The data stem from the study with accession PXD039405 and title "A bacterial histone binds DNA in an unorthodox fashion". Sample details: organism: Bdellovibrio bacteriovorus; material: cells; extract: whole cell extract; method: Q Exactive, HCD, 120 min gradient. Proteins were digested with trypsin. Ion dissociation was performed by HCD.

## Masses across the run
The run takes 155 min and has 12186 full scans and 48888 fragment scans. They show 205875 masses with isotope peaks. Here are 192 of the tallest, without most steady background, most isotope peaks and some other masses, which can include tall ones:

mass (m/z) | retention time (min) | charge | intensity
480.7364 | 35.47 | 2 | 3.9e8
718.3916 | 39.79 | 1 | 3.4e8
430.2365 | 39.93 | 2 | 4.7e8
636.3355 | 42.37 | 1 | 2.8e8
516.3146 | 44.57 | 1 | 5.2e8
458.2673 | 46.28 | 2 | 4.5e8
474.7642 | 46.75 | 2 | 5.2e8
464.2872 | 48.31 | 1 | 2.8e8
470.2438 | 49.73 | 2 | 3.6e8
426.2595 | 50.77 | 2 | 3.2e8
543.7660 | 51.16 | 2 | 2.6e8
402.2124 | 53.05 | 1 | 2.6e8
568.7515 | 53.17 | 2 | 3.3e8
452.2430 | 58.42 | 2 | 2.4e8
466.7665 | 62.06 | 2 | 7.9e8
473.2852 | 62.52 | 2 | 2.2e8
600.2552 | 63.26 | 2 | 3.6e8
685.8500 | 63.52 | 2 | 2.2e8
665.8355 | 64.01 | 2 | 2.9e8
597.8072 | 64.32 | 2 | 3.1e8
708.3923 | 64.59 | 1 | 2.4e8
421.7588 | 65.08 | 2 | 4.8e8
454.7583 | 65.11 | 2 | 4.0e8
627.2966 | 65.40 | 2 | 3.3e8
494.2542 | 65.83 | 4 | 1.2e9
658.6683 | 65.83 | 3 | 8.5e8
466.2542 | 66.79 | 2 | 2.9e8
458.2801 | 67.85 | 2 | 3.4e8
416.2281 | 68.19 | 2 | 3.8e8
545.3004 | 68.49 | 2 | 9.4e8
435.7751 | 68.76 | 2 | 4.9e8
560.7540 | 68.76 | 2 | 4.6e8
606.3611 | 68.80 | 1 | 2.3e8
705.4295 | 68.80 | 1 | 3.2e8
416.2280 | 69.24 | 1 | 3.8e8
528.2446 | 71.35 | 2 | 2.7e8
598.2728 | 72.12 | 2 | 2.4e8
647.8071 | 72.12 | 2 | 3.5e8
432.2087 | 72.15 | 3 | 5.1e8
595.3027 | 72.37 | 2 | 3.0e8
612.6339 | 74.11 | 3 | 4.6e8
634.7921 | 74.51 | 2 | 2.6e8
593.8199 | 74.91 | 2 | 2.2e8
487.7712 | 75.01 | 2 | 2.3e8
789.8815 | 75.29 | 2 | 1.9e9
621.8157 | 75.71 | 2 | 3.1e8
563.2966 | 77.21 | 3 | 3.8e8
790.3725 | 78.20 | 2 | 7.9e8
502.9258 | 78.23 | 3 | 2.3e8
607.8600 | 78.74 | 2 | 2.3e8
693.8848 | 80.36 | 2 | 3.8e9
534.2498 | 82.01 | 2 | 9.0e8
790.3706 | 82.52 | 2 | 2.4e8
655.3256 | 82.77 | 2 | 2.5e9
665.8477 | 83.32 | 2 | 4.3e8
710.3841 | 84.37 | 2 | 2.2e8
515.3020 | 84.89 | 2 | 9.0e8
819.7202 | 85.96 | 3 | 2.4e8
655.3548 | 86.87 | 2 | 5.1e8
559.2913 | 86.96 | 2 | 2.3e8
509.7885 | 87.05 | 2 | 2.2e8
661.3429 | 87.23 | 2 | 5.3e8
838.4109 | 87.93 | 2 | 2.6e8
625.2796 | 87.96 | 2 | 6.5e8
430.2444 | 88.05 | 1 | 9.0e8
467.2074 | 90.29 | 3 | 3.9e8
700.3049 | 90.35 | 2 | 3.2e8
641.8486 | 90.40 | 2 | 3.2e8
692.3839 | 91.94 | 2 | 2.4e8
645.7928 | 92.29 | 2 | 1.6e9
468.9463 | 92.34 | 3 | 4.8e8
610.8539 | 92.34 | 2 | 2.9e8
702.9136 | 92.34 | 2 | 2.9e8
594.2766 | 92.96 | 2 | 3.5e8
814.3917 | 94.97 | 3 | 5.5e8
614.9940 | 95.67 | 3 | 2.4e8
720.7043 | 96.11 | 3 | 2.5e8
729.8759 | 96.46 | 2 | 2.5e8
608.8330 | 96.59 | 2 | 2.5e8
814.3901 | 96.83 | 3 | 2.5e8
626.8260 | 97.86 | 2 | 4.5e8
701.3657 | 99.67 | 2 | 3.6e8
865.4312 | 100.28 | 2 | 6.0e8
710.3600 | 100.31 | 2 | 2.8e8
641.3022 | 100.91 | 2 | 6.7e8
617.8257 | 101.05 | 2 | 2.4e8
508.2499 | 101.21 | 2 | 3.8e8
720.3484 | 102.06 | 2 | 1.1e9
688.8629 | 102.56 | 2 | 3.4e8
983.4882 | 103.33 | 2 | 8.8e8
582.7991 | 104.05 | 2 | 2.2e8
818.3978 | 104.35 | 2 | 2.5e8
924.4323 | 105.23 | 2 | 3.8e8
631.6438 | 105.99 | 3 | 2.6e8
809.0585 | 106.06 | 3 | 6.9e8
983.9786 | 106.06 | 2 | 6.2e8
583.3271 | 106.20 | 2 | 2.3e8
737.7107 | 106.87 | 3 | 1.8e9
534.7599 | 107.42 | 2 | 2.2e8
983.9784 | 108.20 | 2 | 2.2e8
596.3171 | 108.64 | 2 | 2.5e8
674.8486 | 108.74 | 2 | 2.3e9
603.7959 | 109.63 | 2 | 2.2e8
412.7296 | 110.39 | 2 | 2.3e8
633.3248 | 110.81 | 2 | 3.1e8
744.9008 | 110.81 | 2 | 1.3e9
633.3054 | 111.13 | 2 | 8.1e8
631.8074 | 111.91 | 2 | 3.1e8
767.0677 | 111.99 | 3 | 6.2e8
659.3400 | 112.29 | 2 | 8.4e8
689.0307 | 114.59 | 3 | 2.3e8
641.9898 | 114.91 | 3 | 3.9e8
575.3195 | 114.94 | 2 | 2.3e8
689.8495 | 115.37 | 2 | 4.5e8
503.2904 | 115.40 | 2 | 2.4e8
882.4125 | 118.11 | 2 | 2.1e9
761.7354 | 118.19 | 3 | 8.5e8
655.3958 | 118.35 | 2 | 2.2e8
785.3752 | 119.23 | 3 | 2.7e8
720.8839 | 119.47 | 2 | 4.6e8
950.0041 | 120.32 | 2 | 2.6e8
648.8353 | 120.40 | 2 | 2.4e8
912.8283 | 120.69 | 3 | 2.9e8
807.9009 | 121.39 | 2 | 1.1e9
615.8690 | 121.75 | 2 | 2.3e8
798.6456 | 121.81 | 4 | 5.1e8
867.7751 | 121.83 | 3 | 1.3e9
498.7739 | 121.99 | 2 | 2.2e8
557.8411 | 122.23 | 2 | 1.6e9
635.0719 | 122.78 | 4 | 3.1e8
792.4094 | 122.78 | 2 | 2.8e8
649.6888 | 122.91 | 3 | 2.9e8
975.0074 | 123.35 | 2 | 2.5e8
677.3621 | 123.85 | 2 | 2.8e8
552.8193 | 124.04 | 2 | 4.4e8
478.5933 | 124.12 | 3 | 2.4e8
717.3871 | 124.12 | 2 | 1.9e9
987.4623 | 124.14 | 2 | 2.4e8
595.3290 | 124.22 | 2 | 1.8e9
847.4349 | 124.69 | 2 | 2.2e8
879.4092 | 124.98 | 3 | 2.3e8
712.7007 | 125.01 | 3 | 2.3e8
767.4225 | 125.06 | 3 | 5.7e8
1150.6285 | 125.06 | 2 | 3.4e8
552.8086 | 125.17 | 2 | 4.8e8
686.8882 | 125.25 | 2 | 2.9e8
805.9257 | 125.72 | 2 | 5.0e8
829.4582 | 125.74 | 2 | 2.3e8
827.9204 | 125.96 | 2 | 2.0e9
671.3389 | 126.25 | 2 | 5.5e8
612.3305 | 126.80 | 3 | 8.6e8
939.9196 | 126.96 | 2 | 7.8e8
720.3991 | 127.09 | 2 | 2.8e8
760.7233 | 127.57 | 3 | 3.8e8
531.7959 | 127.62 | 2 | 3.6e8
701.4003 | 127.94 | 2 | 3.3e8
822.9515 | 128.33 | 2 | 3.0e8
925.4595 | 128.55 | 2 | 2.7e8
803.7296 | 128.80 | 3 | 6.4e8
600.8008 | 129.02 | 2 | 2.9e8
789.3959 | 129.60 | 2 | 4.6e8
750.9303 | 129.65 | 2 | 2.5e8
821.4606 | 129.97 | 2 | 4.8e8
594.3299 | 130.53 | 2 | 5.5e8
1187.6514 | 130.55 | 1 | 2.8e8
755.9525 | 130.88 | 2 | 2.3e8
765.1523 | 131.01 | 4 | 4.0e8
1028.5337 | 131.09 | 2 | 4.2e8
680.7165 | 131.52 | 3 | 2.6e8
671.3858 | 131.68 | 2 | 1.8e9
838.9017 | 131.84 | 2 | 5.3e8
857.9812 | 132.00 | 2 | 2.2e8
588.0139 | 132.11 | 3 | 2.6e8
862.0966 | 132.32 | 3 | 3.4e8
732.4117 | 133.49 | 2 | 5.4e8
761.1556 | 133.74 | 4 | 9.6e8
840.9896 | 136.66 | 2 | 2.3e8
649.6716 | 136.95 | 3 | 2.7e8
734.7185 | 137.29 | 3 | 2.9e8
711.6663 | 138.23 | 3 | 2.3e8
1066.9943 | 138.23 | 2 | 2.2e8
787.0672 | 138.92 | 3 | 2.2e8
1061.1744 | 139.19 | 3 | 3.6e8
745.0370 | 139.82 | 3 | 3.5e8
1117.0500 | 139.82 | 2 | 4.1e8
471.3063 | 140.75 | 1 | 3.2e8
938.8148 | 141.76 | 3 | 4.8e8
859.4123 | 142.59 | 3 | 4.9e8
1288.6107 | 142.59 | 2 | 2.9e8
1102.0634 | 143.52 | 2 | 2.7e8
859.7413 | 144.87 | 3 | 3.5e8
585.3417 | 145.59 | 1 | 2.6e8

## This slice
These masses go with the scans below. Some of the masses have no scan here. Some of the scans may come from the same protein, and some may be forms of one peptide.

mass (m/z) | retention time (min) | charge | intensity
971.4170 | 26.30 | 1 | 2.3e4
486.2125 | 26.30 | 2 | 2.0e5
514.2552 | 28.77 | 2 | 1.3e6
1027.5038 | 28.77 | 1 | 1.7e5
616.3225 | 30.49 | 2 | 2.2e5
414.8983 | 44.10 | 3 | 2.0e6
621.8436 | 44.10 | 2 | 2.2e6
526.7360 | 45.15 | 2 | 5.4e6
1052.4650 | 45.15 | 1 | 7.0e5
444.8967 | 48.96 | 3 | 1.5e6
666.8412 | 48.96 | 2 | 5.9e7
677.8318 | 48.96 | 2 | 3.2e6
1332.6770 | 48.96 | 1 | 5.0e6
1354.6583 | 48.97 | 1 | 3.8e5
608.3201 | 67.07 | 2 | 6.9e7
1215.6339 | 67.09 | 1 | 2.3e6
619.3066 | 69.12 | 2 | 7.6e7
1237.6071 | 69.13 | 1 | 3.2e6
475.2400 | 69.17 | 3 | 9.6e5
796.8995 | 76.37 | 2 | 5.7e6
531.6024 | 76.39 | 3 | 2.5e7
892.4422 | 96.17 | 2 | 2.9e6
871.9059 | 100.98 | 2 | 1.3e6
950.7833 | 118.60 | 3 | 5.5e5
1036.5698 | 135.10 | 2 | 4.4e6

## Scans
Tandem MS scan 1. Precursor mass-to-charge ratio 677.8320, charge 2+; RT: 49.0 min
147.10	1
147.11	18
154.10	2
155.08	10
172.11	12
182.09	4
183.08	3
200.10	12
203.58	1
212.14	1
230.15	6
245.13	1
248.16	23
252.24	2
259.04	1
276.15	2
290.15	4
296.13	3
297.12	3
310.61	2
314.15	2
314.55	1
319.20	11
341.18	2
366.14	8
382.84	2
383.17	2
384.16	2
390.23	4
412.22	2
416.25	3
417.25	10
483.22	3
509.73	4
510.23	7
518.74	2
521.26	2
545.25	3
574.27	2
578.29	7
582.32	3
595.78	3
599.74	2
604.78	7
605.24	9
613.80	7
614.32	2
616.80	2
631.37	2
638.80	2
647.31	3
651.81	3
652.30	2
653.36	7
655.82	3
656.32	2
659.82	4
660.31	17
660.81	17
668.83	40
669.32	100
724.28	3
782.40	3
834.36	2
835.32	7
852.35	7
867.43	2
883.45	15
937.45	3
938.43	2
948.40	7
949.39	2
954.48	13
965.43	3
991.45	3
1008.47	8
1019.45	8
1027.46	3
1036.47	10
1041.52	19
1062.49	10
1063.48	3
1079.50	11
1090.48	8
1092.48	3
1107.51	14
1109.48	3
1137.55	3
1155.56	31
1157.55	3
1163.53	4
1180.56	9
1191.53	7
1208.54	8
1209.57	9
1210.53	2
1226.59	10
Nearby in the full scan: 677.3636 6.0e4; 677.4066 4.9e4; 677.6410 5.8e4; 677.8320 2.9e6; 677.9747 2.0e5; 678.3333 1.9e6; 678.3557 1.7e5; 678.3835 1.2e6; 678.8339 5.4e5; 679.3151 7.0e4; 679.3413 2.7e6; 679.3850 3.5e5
Interpretation: QANSATEAGLAATK + a sodium ion in place of a proton (+21.982 Da) (site open)
Confidence in the match: 0.90
From: Uncharacterized protein (Bd2697, Q6MJS2)
What each peak is: 147.11 y1; 172.11 a2; 182.09 b2-H2O; 183.08 b2-NH3; 200.10 b2; 230.15 y2-H2O; 248.16 y2; 296.13 b3-H2O; 297.12 b3-NH3; 314.15 b3; 319.20 y3; 383.17 b4-H2O; 384.16 b4-NH3; 390.23 y4; 521.26 y11^2; 578.29 y12^2; 613.80 y13^2; 631.37 y7; 668.83 p-H2O^2; 669.32 p-NH3^2; 724.28 b7; 782.40 y8; 835.32 b9-NH3; 852.35 b9; 883.45 y9; 937.45 y10-NH3; 948.40 b10-NH3; 954.48 y10; 965.43 b10; 1008.47 a11; 1019.45 b11-NH3; 1036.47 b11; 1041.52 y11; 1079.50 a12; 1090.48 b12-NH3; 1107.51 b12; 1137.55 y12-H2O; 1155.56 y12; 1180.56 a13; 1191.53 b13-NH3; 1208.54 b13; 1209.57 y13-NH3; 1226.59 y13

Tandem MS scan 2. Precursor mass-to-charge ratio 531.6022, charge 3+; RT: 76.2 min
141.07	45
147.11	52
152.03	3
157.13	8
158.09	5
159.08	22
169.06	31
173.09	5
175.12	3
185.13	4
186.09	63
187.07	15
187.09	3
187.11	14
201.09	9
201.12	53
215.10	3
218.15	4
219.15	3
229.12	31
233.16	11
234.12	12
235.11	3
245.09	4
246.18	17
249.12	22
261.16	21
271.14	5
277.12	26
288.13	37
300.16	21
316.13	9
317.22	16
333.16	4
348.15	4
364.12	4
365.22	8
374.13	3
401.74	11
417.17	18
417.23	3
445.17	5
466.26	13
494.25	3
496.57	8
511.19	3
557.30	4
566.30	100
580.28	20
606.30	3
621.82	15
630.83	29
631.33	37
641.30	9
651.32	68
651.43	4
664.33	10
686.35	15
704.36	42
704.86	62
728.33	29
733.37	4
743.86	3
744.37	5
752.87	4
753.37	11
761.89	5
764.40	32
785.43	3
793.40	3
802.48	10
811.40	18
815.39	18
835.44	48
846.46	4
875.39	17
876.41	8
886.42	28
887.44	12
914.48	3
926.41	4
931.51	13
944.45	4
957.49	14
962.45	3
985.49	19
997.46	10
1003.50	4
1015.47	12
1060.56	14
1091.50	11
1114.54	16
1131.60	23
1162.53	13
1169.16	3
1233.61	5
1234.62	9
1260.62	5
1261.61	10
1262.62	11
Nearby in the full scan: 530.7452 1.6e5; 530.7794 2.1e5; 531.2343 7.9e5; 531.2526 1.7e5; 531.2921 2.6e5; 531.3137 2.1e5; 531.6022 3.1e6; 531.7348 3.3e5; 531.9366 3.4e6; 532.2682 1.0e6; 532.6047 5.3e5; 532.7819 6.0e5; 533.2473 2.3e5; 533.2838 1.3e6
Interpretation: ANFEAEESRLEAVK
Confidence in the match: 0.99
From: Uncharacterized protein (Bd2697, Q6MJS2)
What each peak is: 147.11 y1; 158.09 a2; 169.06 b2-NH3; 186.09 b2; 187.09 b2 13C; 246.18 y2; 300.16 internal EAV; 316.13 b3-NH3; 317.22 y3; 333.16 b3; 348.15 internal FEA; 401.74 y7^2; 445.17 b4-NH3; 466.26 y8^2; 557.30 y10-H2O^2; 566.30 y10^2; 621.82 y11-H2O^2; 630.83 y11^2; 631.33 y11^2 13C; 704.36 y12^2; 704.86 y12^2 13C; 752.87 y13-NH3^2; 802.48 y7; 931.51 y8; 1060.56 y9; 1131.60 y10
Probable co-eluting peptide: GEFSM(ox)EFAK/2 at m/z 531.23, with 187.07 b2; 218.15 y2; 365.22 y3; 641.30 y5; 728.33 y6; 875.39 y7

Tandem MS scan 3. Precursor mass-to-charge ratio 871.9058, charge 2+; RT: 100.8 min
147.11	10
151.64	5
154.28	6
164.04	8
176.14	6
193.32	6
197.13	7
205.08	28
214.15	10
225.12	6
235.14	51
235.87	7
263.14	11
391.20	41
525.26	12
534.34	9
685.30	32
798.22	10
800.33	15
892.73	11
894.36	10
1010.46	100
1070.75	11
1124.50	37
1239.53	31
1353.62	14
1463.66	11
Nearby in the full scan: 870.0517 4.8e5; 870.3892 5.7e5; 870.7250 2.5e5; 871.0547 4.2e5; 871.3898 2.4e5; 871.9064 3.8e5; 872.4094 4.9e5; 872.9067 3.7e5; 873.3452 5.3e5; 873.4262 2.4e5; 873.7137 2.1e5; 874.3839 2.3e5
Interpretation: YVQLDNPIDC(cam)AGSYK
Confidence in the match: 0.99
From: 7-methyl-GTP pyrophosphatase (Bd2448, Q6MKE8)
What each peak is: 147.11 y1; 235.14 a2; 263.14 b2; 391.20 b3; 525.26 y5; 685.30 y6; 800.33 y7; 1010.46 y9; 1124.50 y10; 1239.53 y11; 1463.66 y13-NH3

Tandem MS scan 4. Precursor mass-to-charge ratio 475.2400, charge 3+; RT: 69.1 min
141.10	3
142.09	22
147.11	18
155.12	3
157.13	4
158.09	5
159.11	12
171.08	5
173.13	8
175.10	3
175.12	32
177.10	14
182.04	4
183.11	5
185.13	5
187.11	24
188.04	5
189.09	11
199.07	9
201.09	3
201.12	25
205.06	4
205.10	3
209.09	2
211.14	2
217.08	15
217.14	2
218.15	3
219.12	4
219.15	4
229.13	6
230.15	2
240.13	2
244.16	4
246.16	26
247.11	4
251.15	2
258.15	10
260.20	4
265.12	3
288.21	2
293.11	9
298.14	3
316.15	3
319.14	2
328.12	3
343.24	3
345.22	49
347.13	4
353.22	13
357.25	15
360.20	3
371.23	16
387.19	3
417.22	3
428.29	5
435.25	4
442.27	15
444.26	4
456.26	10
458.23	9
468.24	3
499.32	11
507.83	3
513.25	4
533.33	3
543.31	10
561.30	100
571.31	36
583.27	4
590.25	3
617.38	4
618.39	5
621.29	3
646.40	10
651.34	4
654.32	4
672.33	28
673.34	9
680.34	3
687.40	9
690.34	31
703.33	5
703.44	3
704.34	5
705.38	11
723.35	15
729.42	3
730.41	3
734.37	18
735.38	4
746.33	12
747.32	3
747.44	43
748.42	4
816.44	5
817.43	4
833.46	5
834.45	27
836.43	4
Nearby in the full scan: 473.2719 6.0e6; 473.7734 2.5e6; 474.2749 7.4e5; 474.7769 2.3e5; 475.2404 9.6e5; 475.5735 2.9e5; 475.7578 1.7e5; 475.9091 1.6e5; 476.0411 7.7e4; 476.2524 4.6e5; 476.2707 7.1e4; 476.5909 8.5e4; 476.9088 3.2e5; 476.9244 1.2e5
Interpretation: K(cm)AIAEYESEVAR
Confidence in the match: 0.75
From: Uncharacterized protein (Bd2697, Q6MJS2), if the peptide is right
What each peak is: 157.13 internal AI-CO; 158.09 y1-NH3; 159.11 a1; 175.12 y1; 185.13 internal AI; 189.09 internal ES-CO; 199.07 internal ES-H2O; 201.09 internal AE; 217.08 internal ES; 229.13 y2-NH3; 230.15 a2; 240.13 b2-H2O; 246.16 y2; 258.15 b2; 265.12 internal EY-CO; 293.11 internal EY; 298.14 internal SEV-H2O; 316.15 internal SEV; 343.24 a3; 345.22 y3; 353.22 b3-H2O; 371.23 b3; 387.19 internal SEVA; 442.27 b4; 456.26 y4-H2O; 543.31 a5; 561.30 y5; 571.31 b5; 672.33 y6-H2O; 690.34 y6; 734.37 b6

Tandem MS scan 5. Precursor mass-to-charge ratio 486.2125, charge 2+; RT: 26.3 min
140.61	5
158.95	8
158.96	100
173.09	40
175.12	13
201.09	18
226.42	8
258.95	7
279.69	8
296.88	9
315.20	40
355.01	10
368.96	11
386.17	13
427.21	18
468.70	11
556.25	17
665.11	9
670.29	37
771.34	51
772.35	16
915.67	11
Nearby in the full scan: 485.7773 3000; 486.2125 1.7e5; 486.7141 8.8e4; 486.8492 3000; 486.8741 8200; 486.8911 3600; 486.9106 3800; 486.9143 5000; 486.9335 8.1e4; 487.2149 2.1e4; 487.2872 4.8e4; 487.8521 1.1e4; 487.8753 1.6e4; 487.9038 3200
Interpretation: AETNEHDR
Confidence in the match: 0.99
From: Uncharacterized protein (Bd2697, Q6MJS2)
What each peak is: 173.09 a2; 175.12 y1; 201.09 b2; 386.17 y6^2; 427.21 y3; 556.25 y4; 670.29 y5; 771.34 y6

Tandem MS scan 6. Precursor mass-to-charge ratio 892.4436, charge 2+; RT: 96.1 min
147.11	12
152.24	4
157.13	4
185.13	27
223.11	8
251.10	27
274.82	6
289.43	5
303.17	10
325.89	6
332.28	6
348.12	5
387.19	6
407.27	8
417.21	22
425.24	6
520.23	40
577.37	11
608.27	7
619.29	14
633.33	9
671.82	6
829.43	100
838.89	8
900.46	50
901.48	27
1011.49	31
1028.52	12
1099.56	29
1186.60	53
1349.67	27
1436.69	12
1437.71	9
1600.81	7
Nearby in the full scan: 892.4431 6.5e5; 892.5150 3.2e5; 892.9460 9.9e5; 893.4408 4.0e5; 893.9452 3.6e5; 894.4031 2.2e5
Interpretation: LAYSYSAQAPLVDEEK
Confidence in the match: 0.99
From: 7-methyl-GTP pyrophosphatase (Bd2448, Q6MKE8)
What each peak is: 147.11 y1; 157.13 a2; 185.13 b2; 223.11 internal YS-CO; 251.10 internal YS; 387.19 y3-H2O; 417.21 b4-H2O; 425.24 internal PLVD; 520.23 y4; 619.29 y5; 829.43 y7; 900.46 y8; 1011.49 y9-NH3; 1028.52 y9; 1099.56 y10; 1186.60 y11; 1349.67 y12; 1436.69 y13

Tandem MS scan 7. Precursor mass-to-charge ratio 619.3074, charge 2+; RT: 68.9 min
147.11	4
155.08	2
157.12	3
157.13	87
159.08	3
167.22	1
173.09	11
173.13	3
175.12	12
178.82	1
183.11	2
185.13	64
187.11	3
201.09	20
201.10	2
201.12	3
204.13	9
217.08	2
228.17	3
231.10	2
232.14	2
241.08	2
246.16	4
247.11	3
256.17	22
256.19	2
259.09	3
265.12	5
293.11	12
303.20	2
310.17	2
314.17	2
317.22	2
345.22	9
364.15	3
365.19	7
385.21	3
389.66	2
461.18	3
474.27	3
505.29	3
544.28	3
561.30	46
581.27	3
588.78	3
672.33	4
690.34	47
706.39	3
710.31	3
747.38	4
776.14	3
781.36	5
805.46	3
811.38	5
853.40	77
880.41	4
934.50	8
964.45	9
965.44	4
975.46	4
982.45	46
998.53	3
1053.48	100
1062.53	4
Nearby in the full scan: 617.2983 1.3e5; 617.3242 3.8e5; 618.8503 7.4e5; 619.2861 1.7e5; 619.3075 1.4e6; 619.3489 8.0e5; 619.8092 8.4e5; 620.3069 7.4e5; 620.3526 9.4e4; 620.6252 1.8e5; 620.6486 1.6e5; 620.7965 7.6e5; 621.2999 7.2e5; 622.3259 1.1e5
Interpretation: AIAEYESEVAR
Confidence in the match: 0.99
From: Uncharacterized protein (Bd2697, Q6MJS2)
What each peak is: 157.13 a2; 173.09 internal AE-CO; 175.12 y1; 185.13 b2; 201.09 internal AE; 217.08 internal ES; 228.17 a3; 246.16 y2; 256.17 b3; 265.12 internal EY-CO; 293.11 internal EY; 314.17 internal IAE; 345.22 y3; 364.15 internal AEY; 385.21 b4; 474.27 y4; 561.30 y5; 672.33 y6-H2O; 690.34 y6; 853.40 y7; 982.45 y8; 1053.48 y9

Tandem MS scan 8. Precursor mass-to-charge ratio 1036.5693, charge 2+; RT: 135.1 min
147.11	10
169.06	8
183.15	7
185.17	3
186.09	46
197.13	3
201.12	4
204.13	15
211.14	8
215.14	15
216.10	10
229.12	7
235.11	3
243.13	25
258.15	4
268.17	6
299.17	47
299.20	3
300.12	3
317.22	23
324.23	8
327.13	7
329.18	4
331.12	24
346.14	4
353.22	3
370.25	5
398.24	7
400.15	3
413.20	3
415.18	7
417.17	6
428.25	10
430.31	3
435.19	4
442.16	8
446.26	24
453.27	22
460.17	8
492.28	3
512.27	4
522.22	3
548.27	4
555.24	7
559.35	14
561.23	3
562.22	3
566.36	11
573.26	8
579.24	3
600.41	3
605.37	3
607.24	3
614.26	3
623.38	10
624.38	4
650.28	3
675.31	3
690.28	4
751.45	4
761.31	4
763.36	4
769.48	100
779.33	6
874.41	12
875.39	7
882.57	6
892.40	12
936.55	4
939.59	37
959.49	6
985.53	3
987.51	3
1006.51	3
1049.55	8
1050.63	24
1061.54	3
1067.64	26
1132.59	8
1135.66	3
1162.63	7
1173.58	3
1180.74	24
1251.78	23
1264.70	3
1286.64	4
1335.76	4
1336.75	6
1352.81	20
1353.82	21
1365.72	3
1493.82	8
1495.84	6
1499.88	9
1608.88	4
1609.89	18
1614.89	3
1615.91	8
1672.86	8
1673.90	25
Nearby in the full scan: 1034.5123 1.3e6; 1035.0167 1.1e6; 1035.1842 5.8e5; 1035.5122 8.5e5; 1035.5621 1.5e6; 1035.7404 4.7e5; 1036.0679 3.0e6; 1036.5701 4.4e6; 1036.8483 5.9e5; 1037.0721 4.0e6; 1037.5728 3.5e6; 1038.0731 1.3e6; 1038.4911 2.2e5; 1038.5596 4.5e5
Interpretation: IESQDFTAIQGLPLIELGK
Confidence in the match: 0.99
From: 7-methyl-GTP pyrophosphatase (Bd2448, Q6MKE8)
What each peak is: 147.11 y1; 183.15 internal LP-CO; 186.09 internal QG; 204.13 y2; 211.14 internal LP; 215.14 a2; 216.10 internal SQ; 243.13 b2; 268.17 internal GLP; 299.17 internal IQG; 317.22 y3; 324.23 internal LPL; 331.12 internal SQD; 428.25 y4-H2O; 435.19 internal DFTA; 446.26 y4; 453.27 internal PLIE; 555.24 b5-H2O; 559.35 y5; 566.36 internal PLIEL; 573.26 b5; 769.48 y7; 874.41 b8-H2O; 875.39 b8-NH3; 882.57 y8; 892.40 b8; 939.59 y9; 1050.63 y10-NH3; 1067.64 y10; 1180.74 y11; 1251.78 y12; 1286.64 b12-NH3; 1352.81 y13; 1353.82 y13 13C; 1499.88 y14; 1608.88 b15-H2O; 1614.89 y15

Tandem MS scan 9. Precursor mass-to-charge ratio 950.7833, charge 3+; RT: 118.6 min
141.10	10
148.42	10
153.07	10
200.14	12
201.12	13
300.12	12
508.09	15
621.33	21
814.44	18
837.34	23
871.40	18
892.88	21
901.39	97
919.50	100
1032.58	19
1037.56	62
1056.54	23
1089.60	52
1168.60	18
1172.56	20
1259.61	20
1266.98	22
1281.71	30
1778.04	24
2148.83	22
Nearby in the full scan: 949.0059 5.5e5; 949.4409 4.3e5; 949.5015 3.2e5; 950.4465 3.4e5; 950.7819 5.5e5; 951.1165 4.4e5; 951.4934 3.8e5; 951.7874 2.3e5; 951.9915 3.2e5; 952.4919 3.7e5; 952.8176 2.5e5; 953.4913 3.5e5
Interpretation: unknown

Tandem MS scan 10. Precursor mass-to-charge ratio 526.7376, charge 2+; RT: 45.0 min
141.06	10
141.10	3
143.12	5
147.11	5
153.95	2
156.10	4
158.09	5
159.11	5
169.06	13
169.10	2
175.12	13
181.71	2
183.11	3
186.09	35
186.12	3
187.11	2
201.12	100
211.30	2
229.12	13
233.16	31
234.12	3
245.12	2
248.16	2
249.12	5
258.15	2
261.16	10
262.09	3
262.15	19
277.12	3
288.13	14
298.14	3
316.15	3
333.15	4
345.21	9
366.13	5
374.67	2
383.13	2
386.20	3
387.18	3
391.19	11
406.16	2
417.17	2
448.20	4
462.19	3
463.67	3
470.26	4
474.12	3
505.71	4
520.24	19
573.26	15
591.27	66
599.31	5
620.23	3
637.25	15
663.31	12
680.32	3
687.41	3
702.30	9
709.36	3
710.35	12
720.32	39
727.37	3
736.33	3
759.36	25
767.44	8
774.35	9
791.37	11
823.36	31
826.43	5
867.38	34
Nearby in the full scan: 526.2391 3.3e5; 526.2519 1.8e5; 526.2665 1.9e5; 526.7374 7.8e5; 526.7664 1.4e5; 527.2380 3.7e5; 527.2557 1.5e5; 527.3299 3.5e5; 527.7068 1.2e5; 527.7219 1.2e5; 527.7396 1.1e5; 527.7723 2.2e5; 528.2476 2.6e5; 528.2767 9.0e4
Compared with scan 2, the neutral mass is about 540.32 Da lighter. Shared peaks include that scan's b2 and b3. Moved by the same mass: scan 2's y7 to 262.15 (y2 here), y8 to 391.19 (y3 here), y9 to 520.24 (y4 here), y10 to 591.27 (y5 here).
Interpretation: ANFEAEESR
Confidence in the match: 0.99
From: Uncharacterized protein (Bd2697, Q6MJS2)
What each peak is: 158.09 a2; 169.06 b2-NH3; 175.12 y1; 186.09 b2; 245.12 y2-NH3; 262.15 y2; 333.15 b3; 391.19 y3; 462.19 b4; 520.24 y4; 573.26 y5-H2O; 591.27 y5; 702.30 y6-H2O; 720.32 y6; 867.38 y7

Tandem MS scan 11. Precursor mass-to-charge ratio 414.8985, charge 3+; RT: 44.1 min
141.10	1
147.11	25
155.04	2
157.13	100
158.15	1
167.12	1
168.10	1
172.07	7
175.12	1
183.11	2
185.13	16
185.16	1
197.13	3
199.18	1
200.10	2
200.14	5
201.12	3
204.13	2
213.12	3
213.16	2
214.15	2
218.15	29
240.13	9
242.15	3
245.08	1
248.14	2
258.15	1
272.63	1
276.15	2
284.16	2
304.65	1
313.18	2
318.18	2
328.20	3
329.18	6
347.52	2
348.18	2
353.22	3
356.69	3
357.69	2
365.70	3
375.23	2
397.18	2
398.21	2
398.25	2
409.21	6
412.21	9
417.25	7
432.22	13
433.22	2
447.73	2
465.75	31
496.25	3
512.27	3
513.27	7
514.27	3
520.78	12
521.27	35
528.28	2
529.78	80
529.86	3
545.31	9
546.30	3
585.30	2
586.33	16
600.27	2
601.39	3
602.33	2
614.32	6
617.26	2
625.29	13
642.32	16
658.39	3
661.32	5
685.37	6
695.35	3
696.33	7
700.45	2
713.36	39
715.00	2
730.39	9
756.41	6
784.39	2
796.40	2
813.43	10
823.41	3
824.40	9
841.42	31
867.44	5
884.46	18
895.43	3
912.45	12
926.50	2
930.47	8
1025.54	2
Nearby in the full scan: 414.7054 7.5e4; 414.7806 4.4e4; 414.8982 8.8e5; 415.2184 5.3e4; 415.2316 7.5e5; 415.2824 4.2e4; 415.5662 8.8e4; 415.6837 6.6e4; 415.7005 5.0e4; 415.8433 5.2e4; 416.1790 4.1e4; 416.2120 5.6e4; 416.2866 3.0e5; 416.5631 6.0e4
Interpretation: AIQIRDEAQAK
Confidence in the match: 0.99
From: Uncharacterized protein (Bd2697, Q6MJS2)
What each peak is: 147.11 y1; 157.13 a2; 167.12 b2-H2O; 185.13 b2; 200.10 internal AQ; 200.14 y2-H2O; 201.12 y2-NH3; 214.15 internal IQ-CO; 218.15 y2; 242.15 internal IQ; 245.08 internal DE; 313.18 b3; 328.20 y3-H2O; 329.18 y3-NH3; 398.25 internal QIR; 409.21 y7^2; 417.25 y4; 465.75 y8^2; 513.27 b9^2; 520.78 y9-H2O^2; 521.27 y9-NH3^2; 528.28 y5-H2O; 529.78 y9^2; 586.33 y10^2; 661.32 y6; 1025.54 b9

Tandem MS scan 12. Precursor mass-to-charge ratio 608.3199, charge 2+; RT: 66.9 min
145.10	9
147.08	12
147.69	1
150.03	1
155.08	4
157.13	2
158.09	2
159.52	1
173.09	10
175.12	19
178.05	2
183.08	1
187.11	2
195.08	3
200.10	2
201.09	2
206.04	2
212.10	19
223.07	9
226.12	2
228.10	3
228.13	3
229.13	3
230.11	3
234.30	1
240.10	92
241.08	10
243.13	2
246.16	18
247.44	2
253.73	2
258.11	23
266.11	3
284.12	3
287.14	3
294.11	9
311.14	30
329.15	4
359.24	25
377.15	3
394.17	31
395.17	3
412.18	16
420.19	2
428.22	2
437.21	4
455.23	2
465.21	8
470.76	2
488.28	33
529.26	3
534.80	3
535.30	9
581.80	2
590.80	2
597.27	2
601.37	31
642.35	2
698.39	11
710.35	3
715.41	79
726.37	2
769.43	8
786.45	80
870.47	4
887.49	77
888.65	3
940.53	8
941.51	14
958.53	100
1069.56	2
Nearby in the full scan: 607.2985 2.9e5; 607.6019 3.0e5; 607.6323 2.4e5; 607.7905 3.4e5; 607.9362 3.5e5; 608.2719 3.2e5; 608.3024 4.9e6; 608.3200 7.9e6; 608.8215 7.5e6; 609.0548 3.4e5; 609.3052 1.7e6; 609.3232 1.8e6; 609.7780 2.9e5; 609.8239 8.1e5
Interpretation: EQATANLEIAR
Confidence in the match: 0.99
From: Uncharacterized protein (Bd2697, Q6MJS2)
What each peak is: 145.10 internal AT-CO; 155.08 internal AT-H2O; 158.09 y1-NH3; 173.09 internal AT; 175.12 y1; 200.10 internal QA; 228.13 internal NL; 229.13 y2-NH3; 230.11 a2; 240.10 b2-H2O; 241.08 b2-NH3; 243.13 internal LE; 246.16 y2; 258.11 b2; 287.14 internal TAN; 311.14 b3-H2O; 329.15 b3; 359.24 y3; 412.18 b4-H2O; 470.76 y9-H2O^2; 488.28 y4; 534.80 y10-H2O^2; 601.37 y5; 698.39 y6-NH3; 710.35 b7-H2O; 715.41 y6; 786.45 y7; 870.47 y8-NH3; 887.49 y8; 940.53 y9-H2O; 941.51 y9-NH3; 958.53 y9; 1069.56 y10-NH3

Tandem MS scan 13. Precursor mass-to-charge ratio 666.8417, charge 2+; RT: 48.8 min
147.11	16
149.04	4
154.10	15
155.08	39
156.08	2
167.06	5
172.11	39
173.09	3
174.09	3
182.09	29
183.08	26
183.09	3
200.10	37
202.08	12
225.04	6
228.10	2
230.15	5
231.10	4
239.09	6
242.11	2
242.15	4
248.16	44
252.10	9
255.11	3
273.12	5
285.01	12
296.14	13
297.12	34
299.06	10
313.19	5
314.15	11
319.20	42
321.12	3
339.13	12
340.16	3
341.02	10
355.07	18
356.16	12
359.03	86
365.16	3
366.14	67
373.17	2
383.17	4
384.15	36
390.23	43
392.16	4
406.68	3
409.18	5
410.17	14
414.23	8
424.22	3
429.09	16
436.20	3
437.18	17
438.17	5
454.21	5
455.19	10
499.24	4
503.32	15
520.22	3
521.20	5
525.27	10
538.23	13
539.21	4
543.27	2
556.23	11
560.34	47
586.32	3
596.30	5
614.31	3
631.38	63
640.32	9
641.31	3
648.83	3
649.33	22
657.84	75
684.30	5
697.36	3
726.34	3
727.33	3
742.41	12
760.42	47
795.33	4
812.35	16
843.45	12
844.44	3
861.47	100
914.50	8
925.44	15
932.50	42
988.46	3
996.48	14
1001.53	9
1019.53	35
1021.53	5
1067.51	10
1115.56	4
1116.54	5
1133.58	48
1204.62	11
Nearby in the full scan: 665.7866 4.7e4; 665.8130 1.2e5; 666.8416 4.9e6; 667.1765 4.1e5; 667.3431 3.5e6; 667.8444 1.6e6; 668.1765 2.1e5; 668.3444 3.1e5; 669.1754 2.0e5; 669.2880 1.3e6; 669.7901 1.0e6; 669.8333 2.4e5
Relative to scan 1, this peptide measures about 21.98 Da lighter. Recurring here: scan 1's b2, b3, y1, y2, y3, y4 and y7. Shifted by that mass: scan 1's y8 to 760.42, y9 to 861.47, y10 to 932.50, y11 to 1019.53, y12 to 1133.58.
Interpretation: QANSATEAGLAATK
Confidence in the match: 0.99
From: Uncharacterized protein (Bd2697, Q6MJS2)
What each peak is: 147.11 y1; 155.08 internal AT-H2O; 172.11 a2; 173.09 internal AT; 174.09 internal NS-CO; 182.09 b2-H2O; 183.08 b2-NH3; 200.10 b2; 202.08 internal NS; 230.15 y2-H2O; 231.10 internal TE; 242.15 internal AGL; 248.16 y2; 255.11 internal ANS-H2O; 273.12 internal ANS; 296.14 b3-H2O; 297.12 b3-NH3; 313.19 internal AGLA; 314.15 b3; 319.20 y3; 373.17 internal ATEA; 383.17 b4-H2O; 384.15 b4-NH3; 390.23 y4; 455.19 b5-NH3; 503.32 y5; 556.23 b6-NH3; 560.34 y6; 631.38 y7; 657.84 p-H2O^2; 684.30 b7-H2O; 742.41 y8-H2O; 760.42 y8; 812.35 b9-H2O; 843.45 y9-H2O; 844.44 y9-NH3; 861.47 y9; 914.50 y10-H2O; 925.44 b10-H2O; 932.50 y10; 996.48 b11-H2O; 1001.53 y11-H2O; 1019.53 y11; 1067.51 b12-H2O; 1115.56 y12-H2O; 1116.54 y12-NH3; 1133.58 y12; 1204.62 y13

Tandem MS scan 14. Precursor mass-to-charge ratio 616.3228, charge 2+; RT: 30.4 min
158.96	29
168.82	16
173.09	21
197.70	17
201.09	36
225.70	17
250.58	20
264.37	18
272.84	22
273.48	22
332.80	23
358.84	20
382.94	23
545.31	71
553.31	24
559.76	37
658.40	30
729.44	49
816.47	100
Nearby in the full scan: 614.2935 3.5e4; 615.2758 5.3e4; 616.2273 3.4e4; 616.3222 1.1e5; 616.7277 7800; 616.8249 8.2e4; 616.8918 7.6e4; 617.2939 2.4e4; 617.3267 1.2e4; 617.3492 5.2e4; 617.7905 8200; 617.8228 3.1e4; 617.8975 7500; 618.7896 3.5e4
Interpretation: AESQSAINK(cam)AR
Confidence in the match: 0.70
From: Uncharacterized protein (Bd2697, Q6MJS2), if the peptide is right
What each peak is: 173.09 a2; 201.09 b2; 545.31 y4; 658.40 y5; 729.44 y6; 816.47 y7

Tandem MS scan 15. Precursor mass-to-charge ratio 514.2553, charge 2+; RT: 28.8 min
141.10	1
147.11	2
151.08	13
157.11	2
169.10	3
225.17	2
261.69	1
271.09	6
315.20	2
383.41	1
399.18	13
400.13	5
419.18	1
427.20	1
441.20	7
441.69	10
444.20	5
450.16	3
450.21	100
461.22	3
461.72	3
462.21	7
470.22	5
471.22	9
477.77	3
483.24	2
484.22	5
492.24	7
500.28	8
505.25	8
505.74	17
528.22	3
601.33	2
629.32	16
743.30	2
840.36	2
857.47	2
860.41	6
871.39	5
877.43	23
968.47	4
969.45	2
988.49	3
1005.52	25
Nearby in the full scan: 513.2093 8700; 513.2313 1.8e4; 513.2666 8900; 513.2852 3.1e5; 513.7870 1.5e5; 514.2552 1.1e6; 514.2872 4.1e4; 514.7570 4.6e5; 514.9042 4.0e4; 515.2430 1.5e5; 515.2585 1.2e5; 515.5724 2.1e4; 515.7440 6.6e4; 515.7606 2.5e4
Interpretation: RLTEETEK, carrying a sodium ion in place of a proton (+21.982 Da) at an undetermined site
Confidence in the match: 0.90
From: Uncharacterized protein (Bd2697, Q6MJS2)
What each peak is: 147.11 y1; 399.18 y3; 427.20 y7-H2O^2; 441.20 b7^2; 500.28 b4; 505.25 p-H2O^2; 505.74 p-NH3^2; 528.22 y4; 601.33 a5; 629.32 b5; 871.39 y7

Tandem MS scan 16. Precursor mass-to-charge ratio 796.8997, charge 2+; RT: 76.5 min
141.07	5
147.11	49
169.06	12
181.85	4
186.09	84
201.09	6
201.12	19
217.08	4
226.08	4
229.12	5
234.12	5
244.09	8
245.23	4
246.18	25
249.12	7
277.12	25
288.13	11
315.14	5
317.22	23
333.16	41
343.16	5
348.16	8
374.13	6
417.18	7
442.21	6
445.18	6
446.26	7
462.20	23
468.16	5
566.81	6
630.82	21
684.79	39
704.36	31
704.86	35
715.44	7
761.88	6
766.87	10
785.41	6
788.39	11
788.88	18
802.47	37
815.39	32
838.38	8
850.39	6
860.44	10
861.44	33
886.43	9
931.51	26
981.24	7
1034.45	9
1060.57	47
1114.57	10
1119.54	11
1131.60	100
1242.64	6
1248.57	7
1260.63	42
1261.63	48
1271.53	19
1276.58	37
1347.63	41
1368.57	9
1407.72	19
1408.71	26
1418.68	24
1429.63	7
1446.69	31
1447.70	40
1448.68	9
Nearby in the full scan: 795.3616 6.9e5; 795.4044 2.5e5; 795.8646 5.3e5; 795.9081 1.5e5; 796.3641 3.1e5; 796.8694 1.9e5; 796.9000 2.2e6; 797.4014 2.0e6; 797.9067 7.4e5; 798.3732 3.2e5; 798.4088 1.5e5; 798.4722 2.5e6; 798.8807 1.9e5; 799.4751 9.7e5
Same neutral mass as scan 2, in a different charge state and at about the same time. The peaks in common include that scan's y2, y3, y7, y8, y9, y10, y11^2 and y12^2.
Interpretation: ANFEAEESRLEAVK
Confidence in the match: 0.99
From: Uncharacterized protein (Bd2697, Q6MJS2)
What each peak is: 147.11 y1; 169.06 b2-NH3; 186.09 b2; 201.09 internal EA; 217.08 internal ES; 246.18 y2; 249.12 internal FE-CO; 277.12 internal FE; 315.14 b3-H2O; 317.22 y3; 333.16 b3; 348.16 internal FEA; 446.26 y4; 462.20 b4; 630.82 y11^2; 704.36 y12^2; 704.86 y12^2 13C; 715.44 y6; 788.39 p-NH3^2; 802.47 y7; 931.51 y8; 1034.45 b9; 1060.57 y9; 1114.57 y10-NH3; 1131.60 y10; 1242.64 y11-H2O; 1260.63 y11; 1261.63 y11 13C; 1276.58 b11; 1347.63 b12; 1407.72 y12; 1408.71 y12 13C; 1446.69 b13; 1447.70 b13 13C

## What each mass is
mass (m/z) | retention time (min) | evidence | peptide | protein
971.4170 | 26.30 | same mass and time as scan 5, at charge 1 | AETNEHDR | Uncharacterized protein (Q6MJS2)
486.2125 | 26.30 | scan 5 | AETNEHDR | Uncharacterized protein (Q6MJS2)
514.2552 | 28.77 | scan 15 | RLTEETEK plus a sodium ion in place of a proton (+21.982 Da), site not determined | Uncharacterized protein (Q6MJS2)
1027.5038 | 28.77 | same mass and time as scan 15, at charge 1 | RLTEETEK, carrying a sodium ion in place of a proton (+21.982 Da) at an undetermined site | Uncharacterized protein (Q6MJS2)
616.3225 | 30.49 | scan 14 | AESQSAINK(cam)AR (uncertain) | Uncharacterized protein (Q6MJS2), if the peptide is right
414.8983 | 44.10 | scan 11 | AIQIRDEAQAK | Uncharacterized protein (Q6MJS2)
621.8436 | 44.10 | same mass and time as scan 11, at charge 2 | AIQIRDEAQAK | Uncharacterized protein (Q6MJS2)
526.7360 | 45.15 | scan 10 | ANFEAEESR | Uncharacterized protein (Q6MJS2)
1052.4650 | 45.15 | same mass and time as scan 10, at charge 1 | ANFEAEESR | Uncharacterized protein (Q6MJS2)
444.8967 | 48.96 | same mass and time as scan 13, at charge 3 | QANSATEAGLAATK | Uncharacterized protein (Q6MJS2)
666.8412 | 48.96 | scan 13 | QANSATEAGLAATK | Uncharacterized protein (Q6MJS2)
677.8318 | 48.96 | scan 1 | QANSATEAGLAATK plus a sodium ion in place of a proton (+21.982 Da), site not determined | Uncharacterized protein (Q6MJS2)
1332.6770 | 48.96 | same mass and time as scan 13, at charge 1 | QANSATEAGLAATK | Uncharacterized protein (Q6MJS2)
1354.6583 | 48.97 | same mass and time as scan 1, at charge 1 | QANSATEAGLAATK + a sodium ion in place of a proton (+21.982 Da) (site open) | Uncharacterized protein (Q6MJS2)
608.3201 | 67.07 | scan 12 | EQATANLEIAR | Uncharacterized protein (Q6MJS2)
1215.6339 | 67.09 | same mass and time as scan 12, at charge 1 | EQATANLEIAR | Uncharacterized protein (Q6MJS2)
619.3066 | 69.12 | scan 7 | AIAEYESEVAR | Uncharacterized protein (Q6MJS2)
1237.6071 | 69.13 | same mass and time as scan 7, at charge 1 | AIAEYESEVAR | Uncharacterized protein (Q6MJS2)
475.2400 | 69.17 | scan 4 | K(cm)AIAEYESEVAR (uncertain) | Uncharacterized protein (Q6MJS2), if the peptide is right
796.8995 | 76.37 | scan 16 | ANFEAEESRLEAVK | Uncharacterized protein (Q6MJS2)
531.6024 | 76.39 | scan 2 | ANFEAEESRLEAVK | Uncharacterized protein (Q6MJS2)
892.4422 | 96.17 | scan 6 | LAYSYSAQAPLVDEEK | Bd2448
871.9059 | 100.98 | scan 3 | YVQLDNPIDC(cam)AGSYK | Bd2448
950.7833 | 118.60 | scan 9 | unassigned | -
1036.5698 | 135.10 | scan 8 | IESQDFTAIQGLPLIELGK | Bd2448

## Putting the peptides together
- Scans 1, 2, 5, 7, 10, 11, 12, 13, 15 and 16: 8 peptides of Uncharacterized protein (Bd2697, Q6MJS2). These scans cover residues 107-114, 140-150, 171-184, 312-322, 326-336, 343-350 and 381-394 of its 407 residues. Scans 4 and 14 may belong here too.
- Scans 3, 6 and 8: 3 peptides of 7-methyl-GTP pyrophosphatase (Bd2448, Q6MKE8). These scans cover residues 22-37, 138-152 and 164-182 of its 189 residues.